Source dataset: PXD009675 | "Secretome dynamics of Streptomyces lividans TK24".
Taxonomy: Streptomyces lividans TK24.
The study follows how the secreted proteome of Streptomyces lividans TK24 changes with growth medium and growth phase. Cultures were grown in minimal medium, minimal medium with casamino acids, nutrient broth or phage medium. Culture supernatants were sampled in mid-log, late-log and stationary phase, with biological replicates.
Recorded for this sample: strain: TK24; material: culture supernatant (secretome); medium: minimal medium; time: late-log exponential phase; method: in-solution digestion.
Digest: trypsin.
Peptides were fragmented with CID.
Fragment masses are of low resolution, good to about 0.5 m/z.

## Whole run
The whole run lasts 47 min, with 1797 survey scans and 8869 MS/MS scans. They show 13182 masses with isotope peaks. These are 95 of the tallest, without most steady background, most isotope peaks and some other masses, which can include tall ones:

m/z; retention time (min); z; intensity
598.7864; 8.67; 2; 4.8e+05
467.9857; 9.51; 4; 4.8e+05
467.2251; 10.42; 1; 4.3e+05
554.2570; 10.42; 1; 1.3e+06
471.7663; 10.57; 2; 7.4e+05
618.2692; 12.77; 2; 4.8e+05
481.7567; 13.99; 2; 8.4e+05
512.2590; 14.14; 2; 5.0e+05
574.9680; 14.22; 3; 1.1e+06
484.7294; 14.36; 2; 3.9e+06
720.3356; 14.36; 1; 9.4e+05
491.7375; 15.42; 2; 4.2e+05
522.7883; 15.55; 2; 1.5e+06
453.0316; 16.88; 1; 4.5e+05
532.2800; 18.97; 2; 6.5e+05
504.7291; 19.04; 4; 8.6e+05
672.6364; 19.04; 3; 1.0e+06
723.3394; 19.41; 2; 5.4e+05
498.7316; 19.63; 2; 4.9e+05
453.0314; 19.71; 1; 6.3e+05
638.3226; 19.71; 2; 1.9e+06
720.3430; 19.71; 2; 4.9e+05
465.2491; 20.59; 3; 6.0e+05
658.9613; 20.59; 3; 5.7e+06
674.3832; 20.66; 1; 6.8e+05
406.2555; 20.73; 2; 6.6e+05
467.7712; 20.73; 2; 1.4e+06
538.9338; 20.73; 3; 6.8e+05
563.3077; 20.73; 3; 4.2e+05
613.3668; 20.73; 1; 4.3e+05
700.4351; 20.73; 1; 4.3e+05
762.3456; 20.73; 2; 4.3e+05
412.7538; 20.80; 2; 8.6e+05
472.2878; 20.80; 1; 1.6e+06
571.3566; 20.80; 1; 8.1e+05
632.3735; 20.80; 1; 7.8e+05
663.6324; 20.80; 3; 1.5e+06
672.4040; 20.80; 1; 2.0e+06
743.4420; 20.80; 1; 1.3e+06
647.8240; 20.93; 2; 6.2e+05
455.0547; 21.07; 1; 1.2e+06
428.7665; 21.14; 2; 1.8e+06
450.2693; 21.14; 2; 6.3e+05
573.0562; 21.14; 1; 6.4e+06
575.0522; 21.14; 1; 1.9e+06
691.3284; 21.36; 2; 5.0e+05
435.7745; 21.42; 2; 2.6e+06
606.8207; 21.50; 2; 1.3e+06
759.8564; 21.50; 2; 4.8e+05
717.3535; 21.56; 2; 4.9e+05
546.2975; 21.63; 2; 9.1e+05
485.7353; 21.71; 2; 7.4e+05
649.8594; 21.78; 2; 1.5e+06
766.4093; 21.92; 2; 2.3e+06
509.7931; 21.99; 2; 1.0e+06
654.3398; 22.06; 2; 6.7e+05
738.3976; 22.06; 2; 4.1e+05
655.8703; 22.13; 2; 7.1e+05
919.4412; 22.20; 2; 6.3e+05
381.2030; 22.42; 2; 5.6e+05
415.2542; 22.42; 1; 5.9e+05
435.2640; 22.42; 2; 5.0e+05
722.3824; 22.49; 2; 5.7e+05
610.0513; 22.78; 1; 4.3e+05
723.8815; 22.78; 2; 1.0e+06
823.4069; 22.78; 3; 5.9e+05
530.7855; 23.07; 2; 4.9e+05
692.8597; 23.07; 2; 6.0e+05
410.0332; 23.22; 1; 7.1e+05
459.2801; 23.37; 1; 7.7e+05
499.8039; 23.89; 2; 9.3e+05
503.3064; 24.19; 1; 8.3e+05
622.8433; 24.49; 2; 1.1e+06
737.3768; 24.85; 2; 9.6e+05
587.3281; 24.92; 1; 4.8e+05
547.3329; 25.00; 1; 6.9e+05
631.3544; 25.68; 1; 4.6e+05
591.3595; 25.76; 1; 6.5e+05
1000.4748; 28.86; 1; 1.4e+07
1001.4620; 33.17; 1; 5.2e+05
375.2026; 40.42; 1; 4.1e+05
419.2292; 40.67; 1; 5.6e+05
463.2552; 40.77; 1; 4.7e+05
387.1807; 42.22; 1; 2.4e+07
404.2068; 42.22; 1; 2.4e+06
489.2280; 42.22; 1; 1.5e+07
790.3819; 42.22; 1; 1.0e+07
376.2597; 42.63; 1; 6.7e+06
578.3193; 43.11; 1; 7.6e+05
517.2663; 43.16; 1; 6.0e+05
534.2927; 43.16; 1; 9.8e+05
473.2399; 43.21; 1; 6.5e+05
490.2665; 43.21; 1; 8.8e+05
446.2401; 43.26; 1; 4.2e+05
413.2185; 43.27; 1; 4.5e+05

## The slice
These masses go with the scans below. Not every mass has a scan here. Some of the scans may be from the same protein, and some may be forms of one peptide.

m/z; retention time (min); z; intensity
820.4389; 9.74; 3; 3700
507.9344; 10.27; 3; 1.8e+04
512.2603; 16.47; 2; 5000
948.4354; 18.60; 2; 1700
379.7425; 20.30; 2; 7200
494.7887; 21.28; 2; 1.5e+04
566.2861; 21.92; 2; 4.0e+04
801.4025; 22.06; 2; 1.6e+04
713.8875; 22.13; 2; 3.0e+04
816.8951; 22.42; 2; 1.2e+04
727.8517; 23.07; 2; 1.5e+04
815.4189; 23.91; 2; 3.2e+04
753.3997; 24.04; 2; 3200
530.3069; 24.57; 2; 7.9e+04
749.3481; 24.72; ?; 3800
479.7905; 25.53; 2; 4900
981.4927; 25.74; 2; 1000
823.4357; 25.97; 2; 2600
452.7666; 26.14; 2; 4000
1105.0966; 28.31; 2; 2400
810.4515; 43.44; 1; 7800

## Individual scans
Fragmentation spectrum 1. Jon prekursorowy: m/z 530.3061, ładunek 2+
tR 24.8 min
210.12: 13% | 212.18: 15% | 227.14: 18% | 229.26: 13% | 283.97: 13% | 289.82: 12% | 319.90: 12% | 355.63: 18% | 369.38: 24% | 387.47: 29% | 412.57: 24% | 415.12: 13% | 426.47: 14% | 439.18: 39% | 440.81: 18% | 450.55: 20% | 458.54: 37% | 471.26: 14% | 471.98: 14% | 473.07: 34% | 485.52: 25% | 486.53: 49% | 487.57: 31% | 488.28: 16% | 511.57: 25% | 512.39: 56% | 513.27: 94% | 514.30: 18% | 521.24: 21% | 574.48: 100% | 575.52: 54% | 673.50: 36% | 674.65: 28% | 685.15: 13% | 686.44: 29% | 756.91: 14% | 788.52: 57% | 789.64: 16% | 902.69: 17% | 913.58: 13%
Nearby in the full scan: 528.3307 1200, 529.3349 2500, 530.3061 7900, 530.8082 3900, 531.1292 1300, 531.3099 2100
Putative peptide: TGLDVSLLNK - 99%
From: Gram-positive cocci surface proteins LPxTG domain-containing protein (SLIV_28415, A0ABM5R9G5)
Identified fragments: 369.38 = b4-H2O; 574.48 = y5; 673.50 = y6; 686.44 = b7; 788.52 = y7; 789.64 = y7+i; 913.58 = b9

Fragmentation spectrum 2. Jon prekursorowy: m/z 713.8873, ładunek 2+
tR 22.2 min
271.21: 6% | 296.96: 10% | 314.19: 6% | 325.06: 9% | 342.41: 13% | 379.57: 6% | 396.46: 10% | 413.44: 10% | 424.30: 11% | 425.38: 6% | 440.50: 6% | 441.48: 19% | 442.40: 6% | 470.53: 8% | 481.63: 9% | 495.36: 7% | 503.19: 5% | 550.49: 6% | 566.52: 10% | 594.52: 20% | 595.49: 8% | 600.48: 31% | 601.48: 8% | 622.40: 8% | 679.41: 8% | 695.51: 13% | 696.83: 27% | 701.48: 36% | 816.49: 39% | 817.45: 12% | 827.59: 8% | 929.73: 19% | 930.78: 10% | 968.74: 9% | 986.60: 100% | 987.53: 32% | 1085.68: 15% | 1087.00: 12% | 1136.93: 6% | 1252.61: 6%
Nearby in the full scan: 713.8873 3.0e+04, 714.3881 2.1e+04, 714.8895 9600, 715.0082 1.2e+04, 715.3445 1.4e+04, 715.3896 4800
Putative peptide: VGNAVGLDTPASAVR - 99%
From: Aerobic cobaltochelatase subunit CobN (cobN, A0ABM5R7U8)
Identified fragments: 271.21 = b3; 314.19 = a4; 342.41 = b4 or y7-H2O²⁺; 413.44 = a5; 424.30 = b5-NH3; 441.48 = b5; 442.40 = b5+i; 470.53 = a6; 594.52 = b7-NH3; 595.49 = b7-NH3+i; 600.48 = y6; 601.48 = y6+i; 701.48 = y7; 816.49 = y8; 817.45 = y8+i; 827.59 = b9; 929.73 = y9; 930.78 = y9+i; 986.60 = y10; 987.53 = y10+i; 1085.68 = y11

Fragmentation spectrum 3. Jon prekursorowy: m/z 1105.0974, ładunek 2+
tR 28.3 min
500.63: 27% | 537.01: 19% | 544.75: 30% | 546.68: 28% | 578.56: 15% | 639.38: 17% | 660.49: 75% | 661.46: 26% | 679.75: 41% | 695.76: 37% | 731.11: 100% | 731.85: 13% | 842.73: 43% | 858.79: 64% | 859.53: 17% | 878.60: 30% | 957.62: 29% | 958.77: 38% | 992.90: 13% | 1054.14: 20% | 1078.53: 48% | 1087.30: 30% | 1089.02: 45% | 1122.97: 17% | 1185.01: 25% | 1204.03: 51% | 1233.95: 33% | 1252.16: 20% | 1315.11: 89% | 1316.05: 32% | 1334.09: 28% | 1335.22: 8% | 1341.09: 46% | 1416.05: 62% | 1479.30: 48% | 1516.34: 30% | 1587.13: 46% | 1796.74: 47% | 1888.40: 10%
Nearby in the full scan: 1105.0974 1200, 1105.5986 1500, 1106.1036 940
Putative peptide: TVNVPLAVTLNEVQAPESAEK - 90%
From: Gram-positive cocci surface proteins LPxTG domain-containing protein (SLIV_28415, A0ABM5R9G5)
Identified fragments: 544.75 = y10²⁺; 546.68 = y5-NH3; 660.49 = y6; 661.46 = y6+i; 695.76 = b7; 731.85 = y7; 859.53 = y8; 878.60 = b9-NH3; 958.77 = y9; 1122.97 = b11; 1233.95 = b12-H2O; 1252.16 = b12; 1315.11 = y12; 1316.05 = y12+i; 1334.09 = b13-NH3; 1335.22 = b13-NH3+i; 1416.05 = y13; 1479.30 = b14

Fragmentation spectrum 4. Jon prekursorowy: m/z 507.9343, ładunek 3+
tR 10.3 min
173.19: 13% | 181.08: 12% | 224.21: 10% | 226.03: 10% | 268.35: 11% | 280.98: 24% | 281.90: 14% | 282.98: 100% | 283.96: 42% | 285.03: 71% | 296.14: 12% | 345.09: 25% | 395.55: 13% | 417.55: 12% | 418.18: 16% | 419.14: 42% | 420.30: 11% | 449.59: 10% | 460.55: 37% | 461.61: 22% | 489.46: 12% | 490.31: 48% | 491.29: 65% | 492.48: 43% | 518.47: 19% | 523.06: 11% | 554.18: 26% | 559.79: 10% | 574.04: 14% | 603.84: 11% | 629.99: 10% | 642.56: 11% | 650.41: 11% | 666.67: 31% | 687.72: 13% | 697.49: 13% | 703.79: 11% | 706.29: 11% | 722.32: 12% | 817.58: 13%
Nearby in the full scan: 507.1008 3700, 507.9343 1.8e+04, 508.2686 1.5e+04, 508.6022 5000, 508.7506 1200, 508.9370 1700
Putative peptide: ATATAGKSEGSTTLAR - 98%
From: Gram-positive cocci surface proteins LPxTG domain-containing protein (SLIV_28415, A0ABM5R9G5)
Identified fragments: 173.19 = b2; 345.09 = b8²⁺ or b4; 418.18 = y8²⁺; 460.55 = y4; 523.06 = b12-H2O²⁺; 554.18 = y11²⁺; 629.99 = b14-H2O²⁺; 817.58 = b9

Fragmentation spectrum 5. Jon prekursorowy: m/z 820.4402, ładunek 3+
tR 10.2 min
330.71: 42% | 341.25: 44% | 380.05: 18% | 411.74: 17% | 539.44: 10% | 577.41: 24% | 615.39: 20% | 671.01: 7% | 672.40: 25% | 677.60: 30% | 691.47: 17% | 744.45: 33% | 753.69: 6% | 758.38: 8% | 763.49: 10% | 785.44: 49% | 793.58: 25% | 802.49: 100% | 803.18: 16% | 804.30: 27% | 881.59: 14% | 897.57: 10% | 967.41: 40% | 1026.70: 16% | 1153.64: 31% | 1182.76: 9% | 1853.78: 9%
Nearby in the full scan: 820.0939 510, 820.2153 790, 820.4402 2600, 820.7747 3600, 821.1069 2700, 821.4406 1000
Putative peptide: no peptide assigned

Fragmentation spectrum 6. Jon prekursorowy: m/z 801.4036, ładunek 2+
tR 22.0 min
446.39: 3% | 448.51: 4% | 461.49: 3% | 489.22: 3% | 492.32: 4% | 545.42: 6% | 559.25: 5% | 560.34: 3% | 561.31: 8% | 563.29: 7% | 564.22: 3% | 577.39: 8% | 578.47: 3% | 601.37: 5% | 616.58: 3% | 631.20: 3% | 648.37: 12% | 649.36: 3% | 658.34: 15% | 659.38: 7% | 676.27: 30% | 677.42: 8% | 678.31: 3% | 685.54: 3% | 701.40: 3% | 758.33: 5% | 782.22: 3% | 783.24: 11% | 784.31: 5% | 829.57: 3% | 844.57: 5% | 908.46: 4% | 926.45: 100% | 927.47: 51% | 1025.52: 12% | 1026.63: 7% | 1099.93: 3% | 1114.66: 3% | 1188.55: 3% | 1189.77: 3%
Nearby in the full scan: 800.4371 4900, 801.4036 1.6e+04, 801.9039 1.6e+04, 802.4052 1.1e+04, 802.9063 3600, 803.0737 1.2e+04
Putative peptide: ALDGGYVPAGPSGSPTR - 90%
From: Aerobic cobaltochelatase subunit CobN (cobN, A0ABM5R7U8)
Identified fragments: 559.25 = b6-H2O; 577.39 = b6; 578.47 = b6+i; 648.37 = a7; 658.34 = b7-H2O; 659.38 = b7-H2O+i; 676.27 = b7; 677.42 = b7+i; 701.40 = y7; 758.33 = y8; 908.46 = y10-H2O; 926.45 = y10; 927.47 = y10+i; 1025.52 = y11; 1026.63 = y11+i; 1188.55 = y12

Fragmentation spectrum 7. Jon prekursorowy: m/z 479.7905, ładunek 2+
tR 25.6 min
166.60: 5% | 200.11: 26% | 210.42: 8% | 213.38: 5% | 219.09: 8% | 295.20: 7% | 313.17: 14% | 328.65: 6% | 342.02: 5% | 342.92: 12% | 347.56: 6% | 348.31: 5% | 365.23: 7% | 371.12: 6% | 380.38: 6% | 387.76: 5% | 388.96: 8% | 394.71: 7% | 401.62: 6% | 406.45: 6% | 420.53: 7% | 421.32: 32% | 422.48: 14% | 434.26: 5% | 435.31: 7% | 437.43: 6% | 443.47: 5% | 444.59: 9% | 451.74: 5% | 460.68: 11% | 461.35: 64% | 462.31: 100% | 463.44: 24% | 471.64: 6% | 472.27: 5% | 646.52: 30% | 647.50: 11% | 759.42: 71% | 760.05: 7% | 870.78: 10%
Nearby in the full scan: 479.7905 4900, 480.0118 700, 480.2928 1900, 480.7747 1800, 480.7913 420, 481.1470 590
Putative peptide: AQIWTLVK - 75%
From: Aerobic cobaltochelatase subunit CobN (cobN, A0ABM5R7U8), if the peptide is right
Identified fragments: 200.11 = b2; 295.20 = b3-H2O; 313.17 = b3; 380.38 = y6²⁺; 444.59 = y7²⁺; 646.52 = y5; 647.50 = y5+i; 759.42 = y6

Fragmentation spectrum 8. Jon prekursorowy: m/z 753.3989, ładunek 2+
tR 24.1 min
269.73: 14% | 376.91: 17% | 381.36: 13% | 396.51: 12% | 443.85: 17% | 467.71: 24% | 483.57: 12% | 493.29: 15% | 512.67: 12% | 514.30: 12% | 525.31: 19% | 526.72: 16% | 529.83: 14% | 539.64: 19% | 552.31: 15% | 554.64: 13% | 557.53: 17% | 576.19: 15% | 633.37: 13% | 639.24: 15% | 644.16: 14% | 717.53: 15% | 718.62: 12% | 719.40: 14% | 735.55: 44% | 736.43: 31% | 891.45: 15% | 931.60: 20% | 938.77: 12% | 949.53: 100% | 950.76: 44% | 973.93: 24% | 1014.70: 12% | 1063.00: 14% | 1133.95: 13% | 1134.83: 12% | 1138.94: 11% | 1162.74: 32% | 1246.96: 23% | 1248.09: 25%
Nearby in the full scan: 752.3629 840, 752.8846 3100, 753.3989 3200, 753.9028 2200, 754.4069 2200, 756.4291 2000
Putative peptide: unassigned

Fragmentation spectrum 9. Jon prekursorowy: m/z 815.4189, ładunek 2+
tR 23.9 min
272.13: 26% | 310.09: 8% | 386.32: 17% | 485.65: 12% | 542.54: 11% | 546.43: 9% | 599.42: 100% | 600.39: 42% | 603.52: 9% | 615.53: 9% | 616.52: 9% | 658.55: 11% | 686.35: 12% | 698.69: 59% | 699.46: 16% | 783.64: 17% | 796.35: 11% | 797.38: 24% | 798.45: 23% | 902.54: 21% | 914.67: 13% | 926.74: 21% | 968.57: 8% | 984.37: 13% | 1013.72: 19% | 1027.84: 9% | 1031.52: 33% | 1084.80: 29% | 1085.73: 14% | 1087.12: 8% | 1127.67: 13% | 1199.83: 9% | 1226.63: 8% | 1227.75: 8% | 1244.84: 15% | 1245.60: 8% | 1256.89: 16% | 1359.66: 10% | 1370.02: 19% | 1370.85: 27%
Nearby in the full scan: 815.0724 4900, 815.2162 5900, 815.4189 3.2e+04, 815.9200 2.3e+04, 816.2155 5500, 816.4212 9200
Putative peptide: LM[Oxidation]LGDGTEVVGGVNPR - 99%
From: Succinate--CoA ligase [ADP-forming] subunit alpha (sucD1, A0ABN4DT40)
Identified fragments: 386.32 = y3; 485.65 = y4; 542.54 = y5; 546.43 = b5; 599.42 = y6; 600.39 = y6+i; 603.52 = b6; 698.69 = y7; 914.67 = b9-H2O; 926.74 = y9; 1013.72 = b10-H2O; 1027.84 = y10; 1031.52 = b10; 1084.80 = y11; 1085.73 = y11+i; 1127.67 = b12-H2O; 1199.83 = y12; 1244.84 = b13; 1256.89 = y13; 1370.02 = y14

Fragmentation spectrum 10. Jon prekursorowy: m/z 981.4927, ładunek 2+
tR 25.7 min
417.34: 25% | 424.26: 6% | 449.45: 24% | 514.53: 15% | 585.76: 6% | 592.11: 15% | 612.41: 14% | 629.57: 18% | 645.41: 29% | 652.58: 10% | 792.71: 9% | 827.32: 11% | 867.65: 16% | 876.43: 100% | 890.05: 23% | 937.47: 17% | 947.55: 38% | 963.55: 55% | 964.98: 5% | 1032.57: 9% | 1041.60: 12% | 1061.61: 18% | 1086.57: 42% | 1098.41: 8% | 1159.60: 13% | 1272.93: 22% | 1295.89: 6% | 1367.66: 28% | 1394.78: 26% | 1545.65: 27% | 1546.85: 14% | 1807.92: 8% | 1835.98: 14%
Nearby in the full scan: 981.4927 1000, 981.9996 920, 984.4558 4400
Putative peptide: unidentified

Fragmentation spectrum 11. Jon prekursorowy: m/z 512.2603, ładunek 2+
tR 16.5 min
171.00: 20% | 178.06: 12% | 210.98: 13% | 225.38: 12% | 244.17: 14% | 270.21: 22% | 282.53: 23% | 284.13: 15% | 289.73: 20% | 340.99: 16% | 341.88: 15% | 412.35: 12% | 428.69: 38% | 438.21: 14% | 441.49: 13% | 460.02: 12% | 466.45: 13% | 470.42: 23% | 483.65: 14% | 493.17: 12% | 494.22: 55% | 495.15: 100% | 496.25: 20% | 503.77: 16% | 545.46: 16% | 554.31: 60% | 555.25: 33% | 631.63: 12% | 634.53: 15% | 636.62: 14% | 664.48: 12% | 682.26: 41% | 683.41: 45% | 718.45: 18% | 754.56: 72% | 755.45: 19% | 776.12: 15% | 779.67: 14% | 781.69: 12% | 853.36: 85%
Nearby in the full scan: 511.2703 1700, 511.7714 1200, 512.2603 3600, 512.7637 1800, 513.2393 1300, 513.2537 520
Putative peptide: AVVAESYER - 95%
From: Aconitate hydratase (acnA, A0ABM5QXY5)
Identified fragments: 171.00 = b2; 270.21 = b3; 470.42 = b5; 554.31 = y4; 683.41 = y5; 754.56 = y6; 755.45 = y6+i; 853.36 = y7

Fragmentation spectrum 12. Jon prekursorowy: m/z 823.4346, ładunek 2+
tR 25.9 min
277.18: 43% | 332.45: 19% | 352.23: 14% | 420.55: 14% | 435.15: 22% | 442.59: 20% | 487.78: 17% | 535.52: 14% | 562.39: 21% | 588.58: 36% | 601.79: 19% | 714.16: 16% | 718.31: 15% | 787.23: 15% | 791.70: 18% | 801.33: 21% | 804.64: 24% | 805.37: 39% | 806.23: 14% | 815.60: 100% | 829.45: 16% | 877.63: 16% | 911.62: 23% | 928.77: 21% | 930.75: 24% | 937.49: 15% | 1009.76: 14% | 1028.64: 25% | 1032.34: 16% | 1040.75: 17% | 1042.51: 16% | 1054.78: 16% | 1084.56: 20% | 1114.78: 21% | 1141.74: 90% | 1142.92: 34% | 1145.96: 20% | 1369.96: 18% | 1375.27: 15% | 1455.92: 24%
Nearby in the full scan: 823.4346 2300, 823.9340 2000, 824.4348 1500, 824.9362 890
Putative peptide: YLVEGGPDNLTQLAR - 99%
From: Aerobic cobaltochelatase subunit CobN (cobN, A0ABM5R7U8)
Identified fragments: 277.18 = b2; 562.39 = b5; 588.58 = y5; 815.60 = y7; 930.75 = y8; 1009.76 = y9-H2O; 1040.75 = b10-H2O; 1084.56 = y10; 1141.74 = y11; 1142.92 = y11+i; 1369.96 = y13

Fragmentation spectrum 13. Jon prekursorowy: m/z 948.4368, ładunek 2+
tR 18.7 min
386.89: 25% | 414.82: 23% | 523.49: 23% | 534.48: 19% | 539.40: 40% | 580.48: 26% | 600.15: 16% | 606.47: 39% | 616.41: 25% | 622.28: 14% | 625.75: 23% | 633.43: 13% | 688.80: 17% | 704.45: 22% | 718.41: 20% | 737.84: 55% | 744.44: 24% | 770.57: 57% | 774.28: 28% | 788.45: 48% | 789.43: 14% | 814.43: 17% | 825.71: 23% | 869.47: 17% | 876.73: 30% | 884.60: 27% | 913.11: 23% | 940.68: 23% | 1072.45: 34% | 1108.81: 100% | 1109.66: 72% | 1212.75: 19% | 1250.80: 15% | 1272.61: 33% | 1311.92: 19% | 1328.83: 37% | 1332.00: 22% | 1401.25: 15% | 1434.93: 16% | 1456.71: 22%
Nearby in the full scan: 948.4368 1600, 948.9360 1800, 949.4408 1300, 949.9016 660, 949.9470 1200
Putative peptide: ATC[Carbamidomethyl]ESPAAPADEAGQPPAR - 99%
From: Gram-positive cocci surface proteins LPxTG domain-containing protein (SLIV_28415, A0ABM5R9G5)
Identified fragments: 625.75 = y6 or y13²⁺; 770.57 = b8-H2O; 788.45 = b8; 789.43 = b8+i; 825.71 = y8; 913.11 = y18²⁺; 940.68 = y9; 1108.81 = y11; 1109.66 = y11+i; 1250.80 = y13; 1328.83 = b14; 1434.93 = y15; 1456.71 = b15

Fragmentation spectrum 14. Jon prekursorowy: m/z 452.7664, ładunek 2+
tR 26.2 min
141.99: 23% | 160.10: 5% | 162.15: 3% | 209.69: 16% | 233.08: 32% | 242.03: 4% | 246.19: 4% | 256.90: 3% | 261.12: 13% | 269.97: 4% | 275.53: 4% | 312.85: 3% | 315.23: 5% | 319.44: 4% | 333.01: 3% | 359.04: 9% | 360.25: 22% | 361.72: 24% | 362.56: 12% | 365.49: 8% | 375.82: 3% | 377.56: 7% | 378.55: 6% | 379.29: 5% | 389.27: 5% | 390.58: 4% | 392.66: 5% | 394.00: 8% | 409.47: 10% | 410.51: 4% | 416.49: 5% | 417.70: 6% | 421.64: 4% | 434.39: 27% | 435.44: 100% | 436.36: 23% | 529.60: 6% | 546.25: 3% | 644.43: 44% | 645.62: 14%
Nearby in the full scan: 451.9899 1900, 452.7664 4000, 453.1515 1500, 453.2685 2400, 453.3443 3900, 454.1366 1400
Putative peptide: IFDGLLAR - 95%
From: Solute-binding protein family 5 domain-containing protein (SLIV_06170, A0ABM5QWU8)
Identified fragments: 233.08 = a2; 246.19 = y2; 261.12 = b2; 359.04 = y3; 546.25 = b5; 644.43 = y6; 645.62 = y6+i

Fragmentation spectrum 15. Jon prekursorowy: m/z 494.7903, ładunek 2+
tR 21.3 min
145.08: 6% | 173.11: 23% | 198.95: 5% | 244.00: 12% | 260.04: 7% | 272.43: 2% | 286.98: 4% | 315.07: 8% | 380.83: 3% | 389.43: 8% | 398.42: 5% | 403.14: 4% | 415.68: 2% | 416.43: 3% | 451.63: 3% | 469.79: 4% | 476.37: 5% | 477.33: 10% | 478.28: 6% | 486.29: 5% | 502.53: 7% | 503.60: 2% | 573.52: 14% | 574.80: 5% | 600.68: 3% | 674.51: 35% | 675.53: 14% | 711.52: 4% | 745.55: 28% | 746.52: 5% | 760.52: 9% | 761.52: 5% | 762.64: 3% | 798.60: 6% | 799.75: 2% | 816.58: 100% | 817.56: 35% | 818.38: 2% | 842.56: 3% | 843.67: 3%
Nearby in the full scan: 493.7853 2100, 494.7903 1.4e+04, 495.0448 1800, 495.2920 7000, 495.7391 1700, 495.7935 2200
Putative peptide: TAAATALELK - 99%
From: Gram-positive cocci surface proteins LPxTG domain-containing protein (SLIV_28415, A0ABM5R9G5)
Identified fragments: 145.08 = a2; 173.11 = b2; 244.00 = b3; 315.07 = b4; 389.43 = y3; 398.42 = b5-H2O; 416.43 = b5; 502.53 = y4; 503.60 = y4+i; 573.52 = y5; 674.51 = y6; 675.53 = y6+i; 711.52 = b8-H2O; 745.55 = y7; 746.52 = y7+i; 798.60 = y8-H2O; 799.75 = y8-H2O+i; 816.58 = y8; 817.56 = y8+i; 842.56 = b9

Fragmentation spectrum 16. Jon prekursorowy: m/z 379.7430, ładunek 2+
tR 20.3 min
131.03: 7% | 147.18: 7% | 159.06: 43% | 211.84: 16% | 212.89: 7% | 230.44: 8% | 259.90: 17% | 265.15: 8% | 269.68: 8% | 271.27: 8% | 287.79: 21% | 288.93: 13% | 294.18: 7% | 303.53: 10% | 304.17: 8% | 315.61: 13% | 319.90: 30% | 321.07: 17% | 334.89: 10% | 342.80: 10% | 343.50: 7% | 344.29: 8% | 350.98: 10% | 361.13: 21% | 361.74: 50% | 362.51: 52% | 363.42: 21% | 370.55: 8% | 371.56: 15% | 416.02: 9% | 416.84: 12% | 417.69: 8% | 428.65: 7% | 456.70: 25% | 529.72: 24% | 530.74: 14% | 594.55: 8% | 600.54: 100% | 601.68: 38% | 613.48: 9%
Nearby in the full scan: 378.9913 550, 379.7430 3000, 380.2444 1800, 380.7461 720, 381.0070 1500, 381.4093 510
Putative peptide: GTALLGVK - 99%
From: Aconitate hydratase (acnA, A0ABM5QXY5)
Identified fragments: 131.03 = a2; 147.18 = y1; 159.06 = b2; 303.53 = y3; 343.50 = b4; 594.55 = b7-H2O; 600.54 = y6; 601.68 = y6+i

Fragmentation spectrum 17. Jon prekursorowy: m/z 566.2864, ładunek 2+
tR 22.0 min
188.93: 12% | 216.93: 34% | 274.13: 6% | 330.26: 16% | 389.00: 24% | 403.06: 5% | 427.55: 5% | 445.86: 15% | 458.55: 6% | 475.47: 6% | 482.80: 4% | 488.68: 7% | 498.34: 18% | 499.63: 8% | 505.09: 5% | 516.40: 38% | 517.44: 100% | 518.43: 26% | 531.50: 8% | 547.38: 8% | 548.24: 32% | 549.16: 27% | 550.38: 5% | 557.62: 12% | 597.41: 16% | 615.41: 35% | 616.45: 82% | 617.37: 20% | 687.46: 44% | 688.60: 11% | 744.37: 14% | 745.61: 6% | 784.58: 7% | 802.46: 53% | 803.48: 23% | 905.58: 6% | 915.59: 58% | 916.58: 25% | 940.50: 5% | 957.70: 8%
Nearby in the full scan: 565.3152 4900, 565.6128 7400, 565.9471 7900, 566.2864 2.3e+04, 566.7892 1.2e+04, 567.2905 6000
Putative peptide: SELDAVENVR - 99%
From: Solute-binding protein family 5 domain-containing protein (SLIV_06170, A0ABM5QWU8)
Identified fragments: 330.26 = b3; 458.55 = y8²⁺; 498.34 = b5-H2O; 516.40 = b5; 517.44 = y4; 518.43 = y4+i; 557.62 = precursor-H2O²⁺; 597.41 = b6-H2O; 615.41 = b6; 616.45 = y5; 617.37 = y5+i; 687.46 = y6; 688.60 = y6+i; 744.37 = b7; 784.58 = y7-H2O; 802.46 = y7; 803.48 = y7+i; 915.59 = y8; 916.58 = y8+i; 940.50 = b9-NH3

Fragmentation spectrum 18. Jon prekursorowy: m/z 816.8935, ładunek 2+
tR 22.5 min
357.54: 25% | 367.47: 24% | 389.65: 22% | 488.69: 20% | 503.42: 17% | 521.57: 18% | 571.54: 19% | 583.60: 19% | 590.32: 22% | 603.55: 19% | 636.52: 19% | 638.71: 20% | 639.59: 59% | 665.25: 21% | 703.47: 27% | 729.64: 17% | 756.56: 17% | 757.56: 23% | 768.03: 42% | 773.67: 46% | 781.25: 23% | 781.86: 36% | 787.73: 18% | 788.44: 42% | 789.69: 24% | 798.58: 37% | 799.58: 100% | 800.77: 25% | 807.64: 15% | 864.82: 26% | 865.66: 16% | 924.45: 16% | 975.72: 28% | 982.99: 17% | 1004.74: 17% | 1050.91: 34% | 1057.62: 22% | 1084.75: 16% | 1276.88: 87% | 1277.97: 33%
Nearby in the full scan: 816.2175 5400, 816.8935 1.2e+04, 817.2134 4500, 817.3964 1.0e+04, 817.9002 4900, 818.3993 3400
Putative peptide: AVGEPESVDIDGAVM[Oxidation]K - 99%
From: Uncharacterized protein (SLIV_24595, A0ABM5R666)
Identified fragments: 357.54 = b4; 521.57 = y5; 583.60 = b6; 636.52 = y6; 781.86 = y15²⁺; 864.82 = y8; 865.66 = y8+i; 1050.91 = y10; 1276.88 = y12; 1277.97 = y12+i

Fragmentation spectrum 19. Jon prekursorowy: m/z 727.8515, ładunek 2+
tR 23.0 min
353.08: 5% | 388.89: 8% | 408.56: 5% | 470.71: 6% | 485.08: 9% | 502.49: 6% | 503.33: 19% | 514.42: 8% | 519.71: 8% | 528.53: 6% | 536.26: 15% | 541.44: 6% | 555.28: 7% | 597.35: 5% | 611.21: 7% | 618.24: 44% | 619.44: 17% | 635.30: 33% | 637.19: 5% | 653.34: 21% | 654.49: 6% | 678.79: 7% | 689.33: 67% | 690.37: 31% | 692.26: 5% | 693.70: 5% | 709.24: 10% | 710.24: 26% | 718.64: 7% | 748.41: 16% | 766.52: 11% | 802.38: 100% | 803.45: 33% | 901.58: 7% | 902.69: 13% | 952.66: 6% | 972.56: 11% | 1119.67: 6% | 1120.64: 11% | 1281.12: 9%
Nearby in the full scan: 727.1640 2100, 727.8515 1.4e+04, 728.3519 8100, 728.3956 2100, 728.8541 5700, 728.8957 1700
Putative peptide: SFTM[Oxidation]AVIADDNVR - 99%
From: Solute-binding protein family 5 domain-containing protein (SLIV_06170, A0ABM5QWU8)
Identified fragments: 503.33 = y4; 536.26 = b5-H2O; 618.24 = y5; 619.44 = y5+i; 635.30 = b6-H2O; 653.34 = b6; 654.49 = b6+i; 689.33 = y6; 690.37 = y6+i; 748.41 = b7-H2O; 766.52 = b7; 802.38 = y7; 803.45 = y7+i; 901.58 = y8; 952.66 = b9; 972.56 = y9; 1119.67 = y10

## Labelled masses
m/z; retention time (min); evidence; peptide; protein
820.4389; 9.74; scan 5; unlabelled; -
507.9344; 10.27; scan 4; ATATAGKSEGSTTLAR; Gram-positive cocci surface proteins LPxTG domain-containing protein (A0ABM5R9G5)
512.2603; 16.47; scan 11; AVVAESYER; acnA
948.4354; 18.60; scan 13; ATC[Carbamidomethyl]ESPAAPADEAGQPPAR; Gram-positive cocci surface proteins LPxTG domain-containing protein (A0ABM5R9G5)
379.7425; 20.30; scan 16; GTALLGVK; acnA
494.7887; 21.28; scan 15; TAAATALELK; Gram-positive cocci surface proteins LPxTG domain-containing protein (A0ABM5R9G5)
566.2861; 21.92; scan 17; SELDAVENVR; Solute-binding protein family 5 domain-containing protein (A0ABM5QWU8)
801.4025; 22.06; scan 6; ALDGGYVPAGPSGSPTR; cobN
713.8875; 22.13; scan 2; VGNAVGLDTPASAVR; cobN
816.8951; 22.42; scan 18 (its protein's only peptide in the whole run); AVGEPESVDIDGAVM[Oxidation]K; Uncharacterized protein (A0ABM5R666) (rests on one peptide)
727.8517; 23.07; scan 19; SFTM[Oxidation]AVIADDNVR; Solute-binding protein family 5 domain-containing protein (A0ABM5QWU8)
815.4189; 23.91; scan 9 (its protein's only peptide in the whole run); LM[Oxidation]LGDGTEVVGGVNPR; sucD1 (rests on one peptide)
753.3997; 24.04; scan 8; unlabelled; -
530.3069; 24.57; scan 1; TGLDVSLLNK; Gram-positive cocci surface proteins LPxTG domain-containing protein (A0ABM5R9G5)
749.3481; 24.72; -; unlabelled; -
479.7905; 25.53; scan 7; AQIWTLVK (uncertain); cobN, if the peptide is right
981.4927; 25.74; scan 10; unlabelled; -
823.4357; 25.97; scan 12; YLVEGGPDNLTQLAR; cobN
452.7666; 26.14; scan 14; IFDGLLAR; Solute-binding protein family 5 domain-containing protein (A0ABM5QWU8)
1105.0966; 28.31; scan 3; TVNVPLAVTLNEVQAPESAEK; Gram-positive cocci surface proteins LPxTG domain-containing protein (A0ABM5R9G5)
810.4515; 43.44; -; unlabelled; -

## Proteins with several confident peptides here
- Scans 1, 3, 4, 13 and 15: 5 peptides of Gram-positive cocci surface proteins LPxTG domain-containing protein (SLIV_28415, A0ABM5R9G5). These scans cover residues 51-81, 109-124, 203-212 and 234-252 of its 318 residues.
- Scans 2, 6 and 12: 3 peptides of Aerobic cobaltochelatase subunit CobN (cobN, A0ABM5R7U8). These scans cover residues 103-117, 346-360 and 798-814 of its 1217 residues. Scan 7 may belong here too.
- Scans 11 and 16: 2 peptides of Aconitate hydratase (acnA, A0ABM5QXY5). These scans cover residues 797-813 of its 904 residues.
- Scans 14, 17 and 19: 3 peptides of Solute-binding protein family 5 domain-containing protein (SLIV_06170, A0ABM5QWU8). These scans cover residues 77-84, 147-156 and 236-248 of its 542 residues.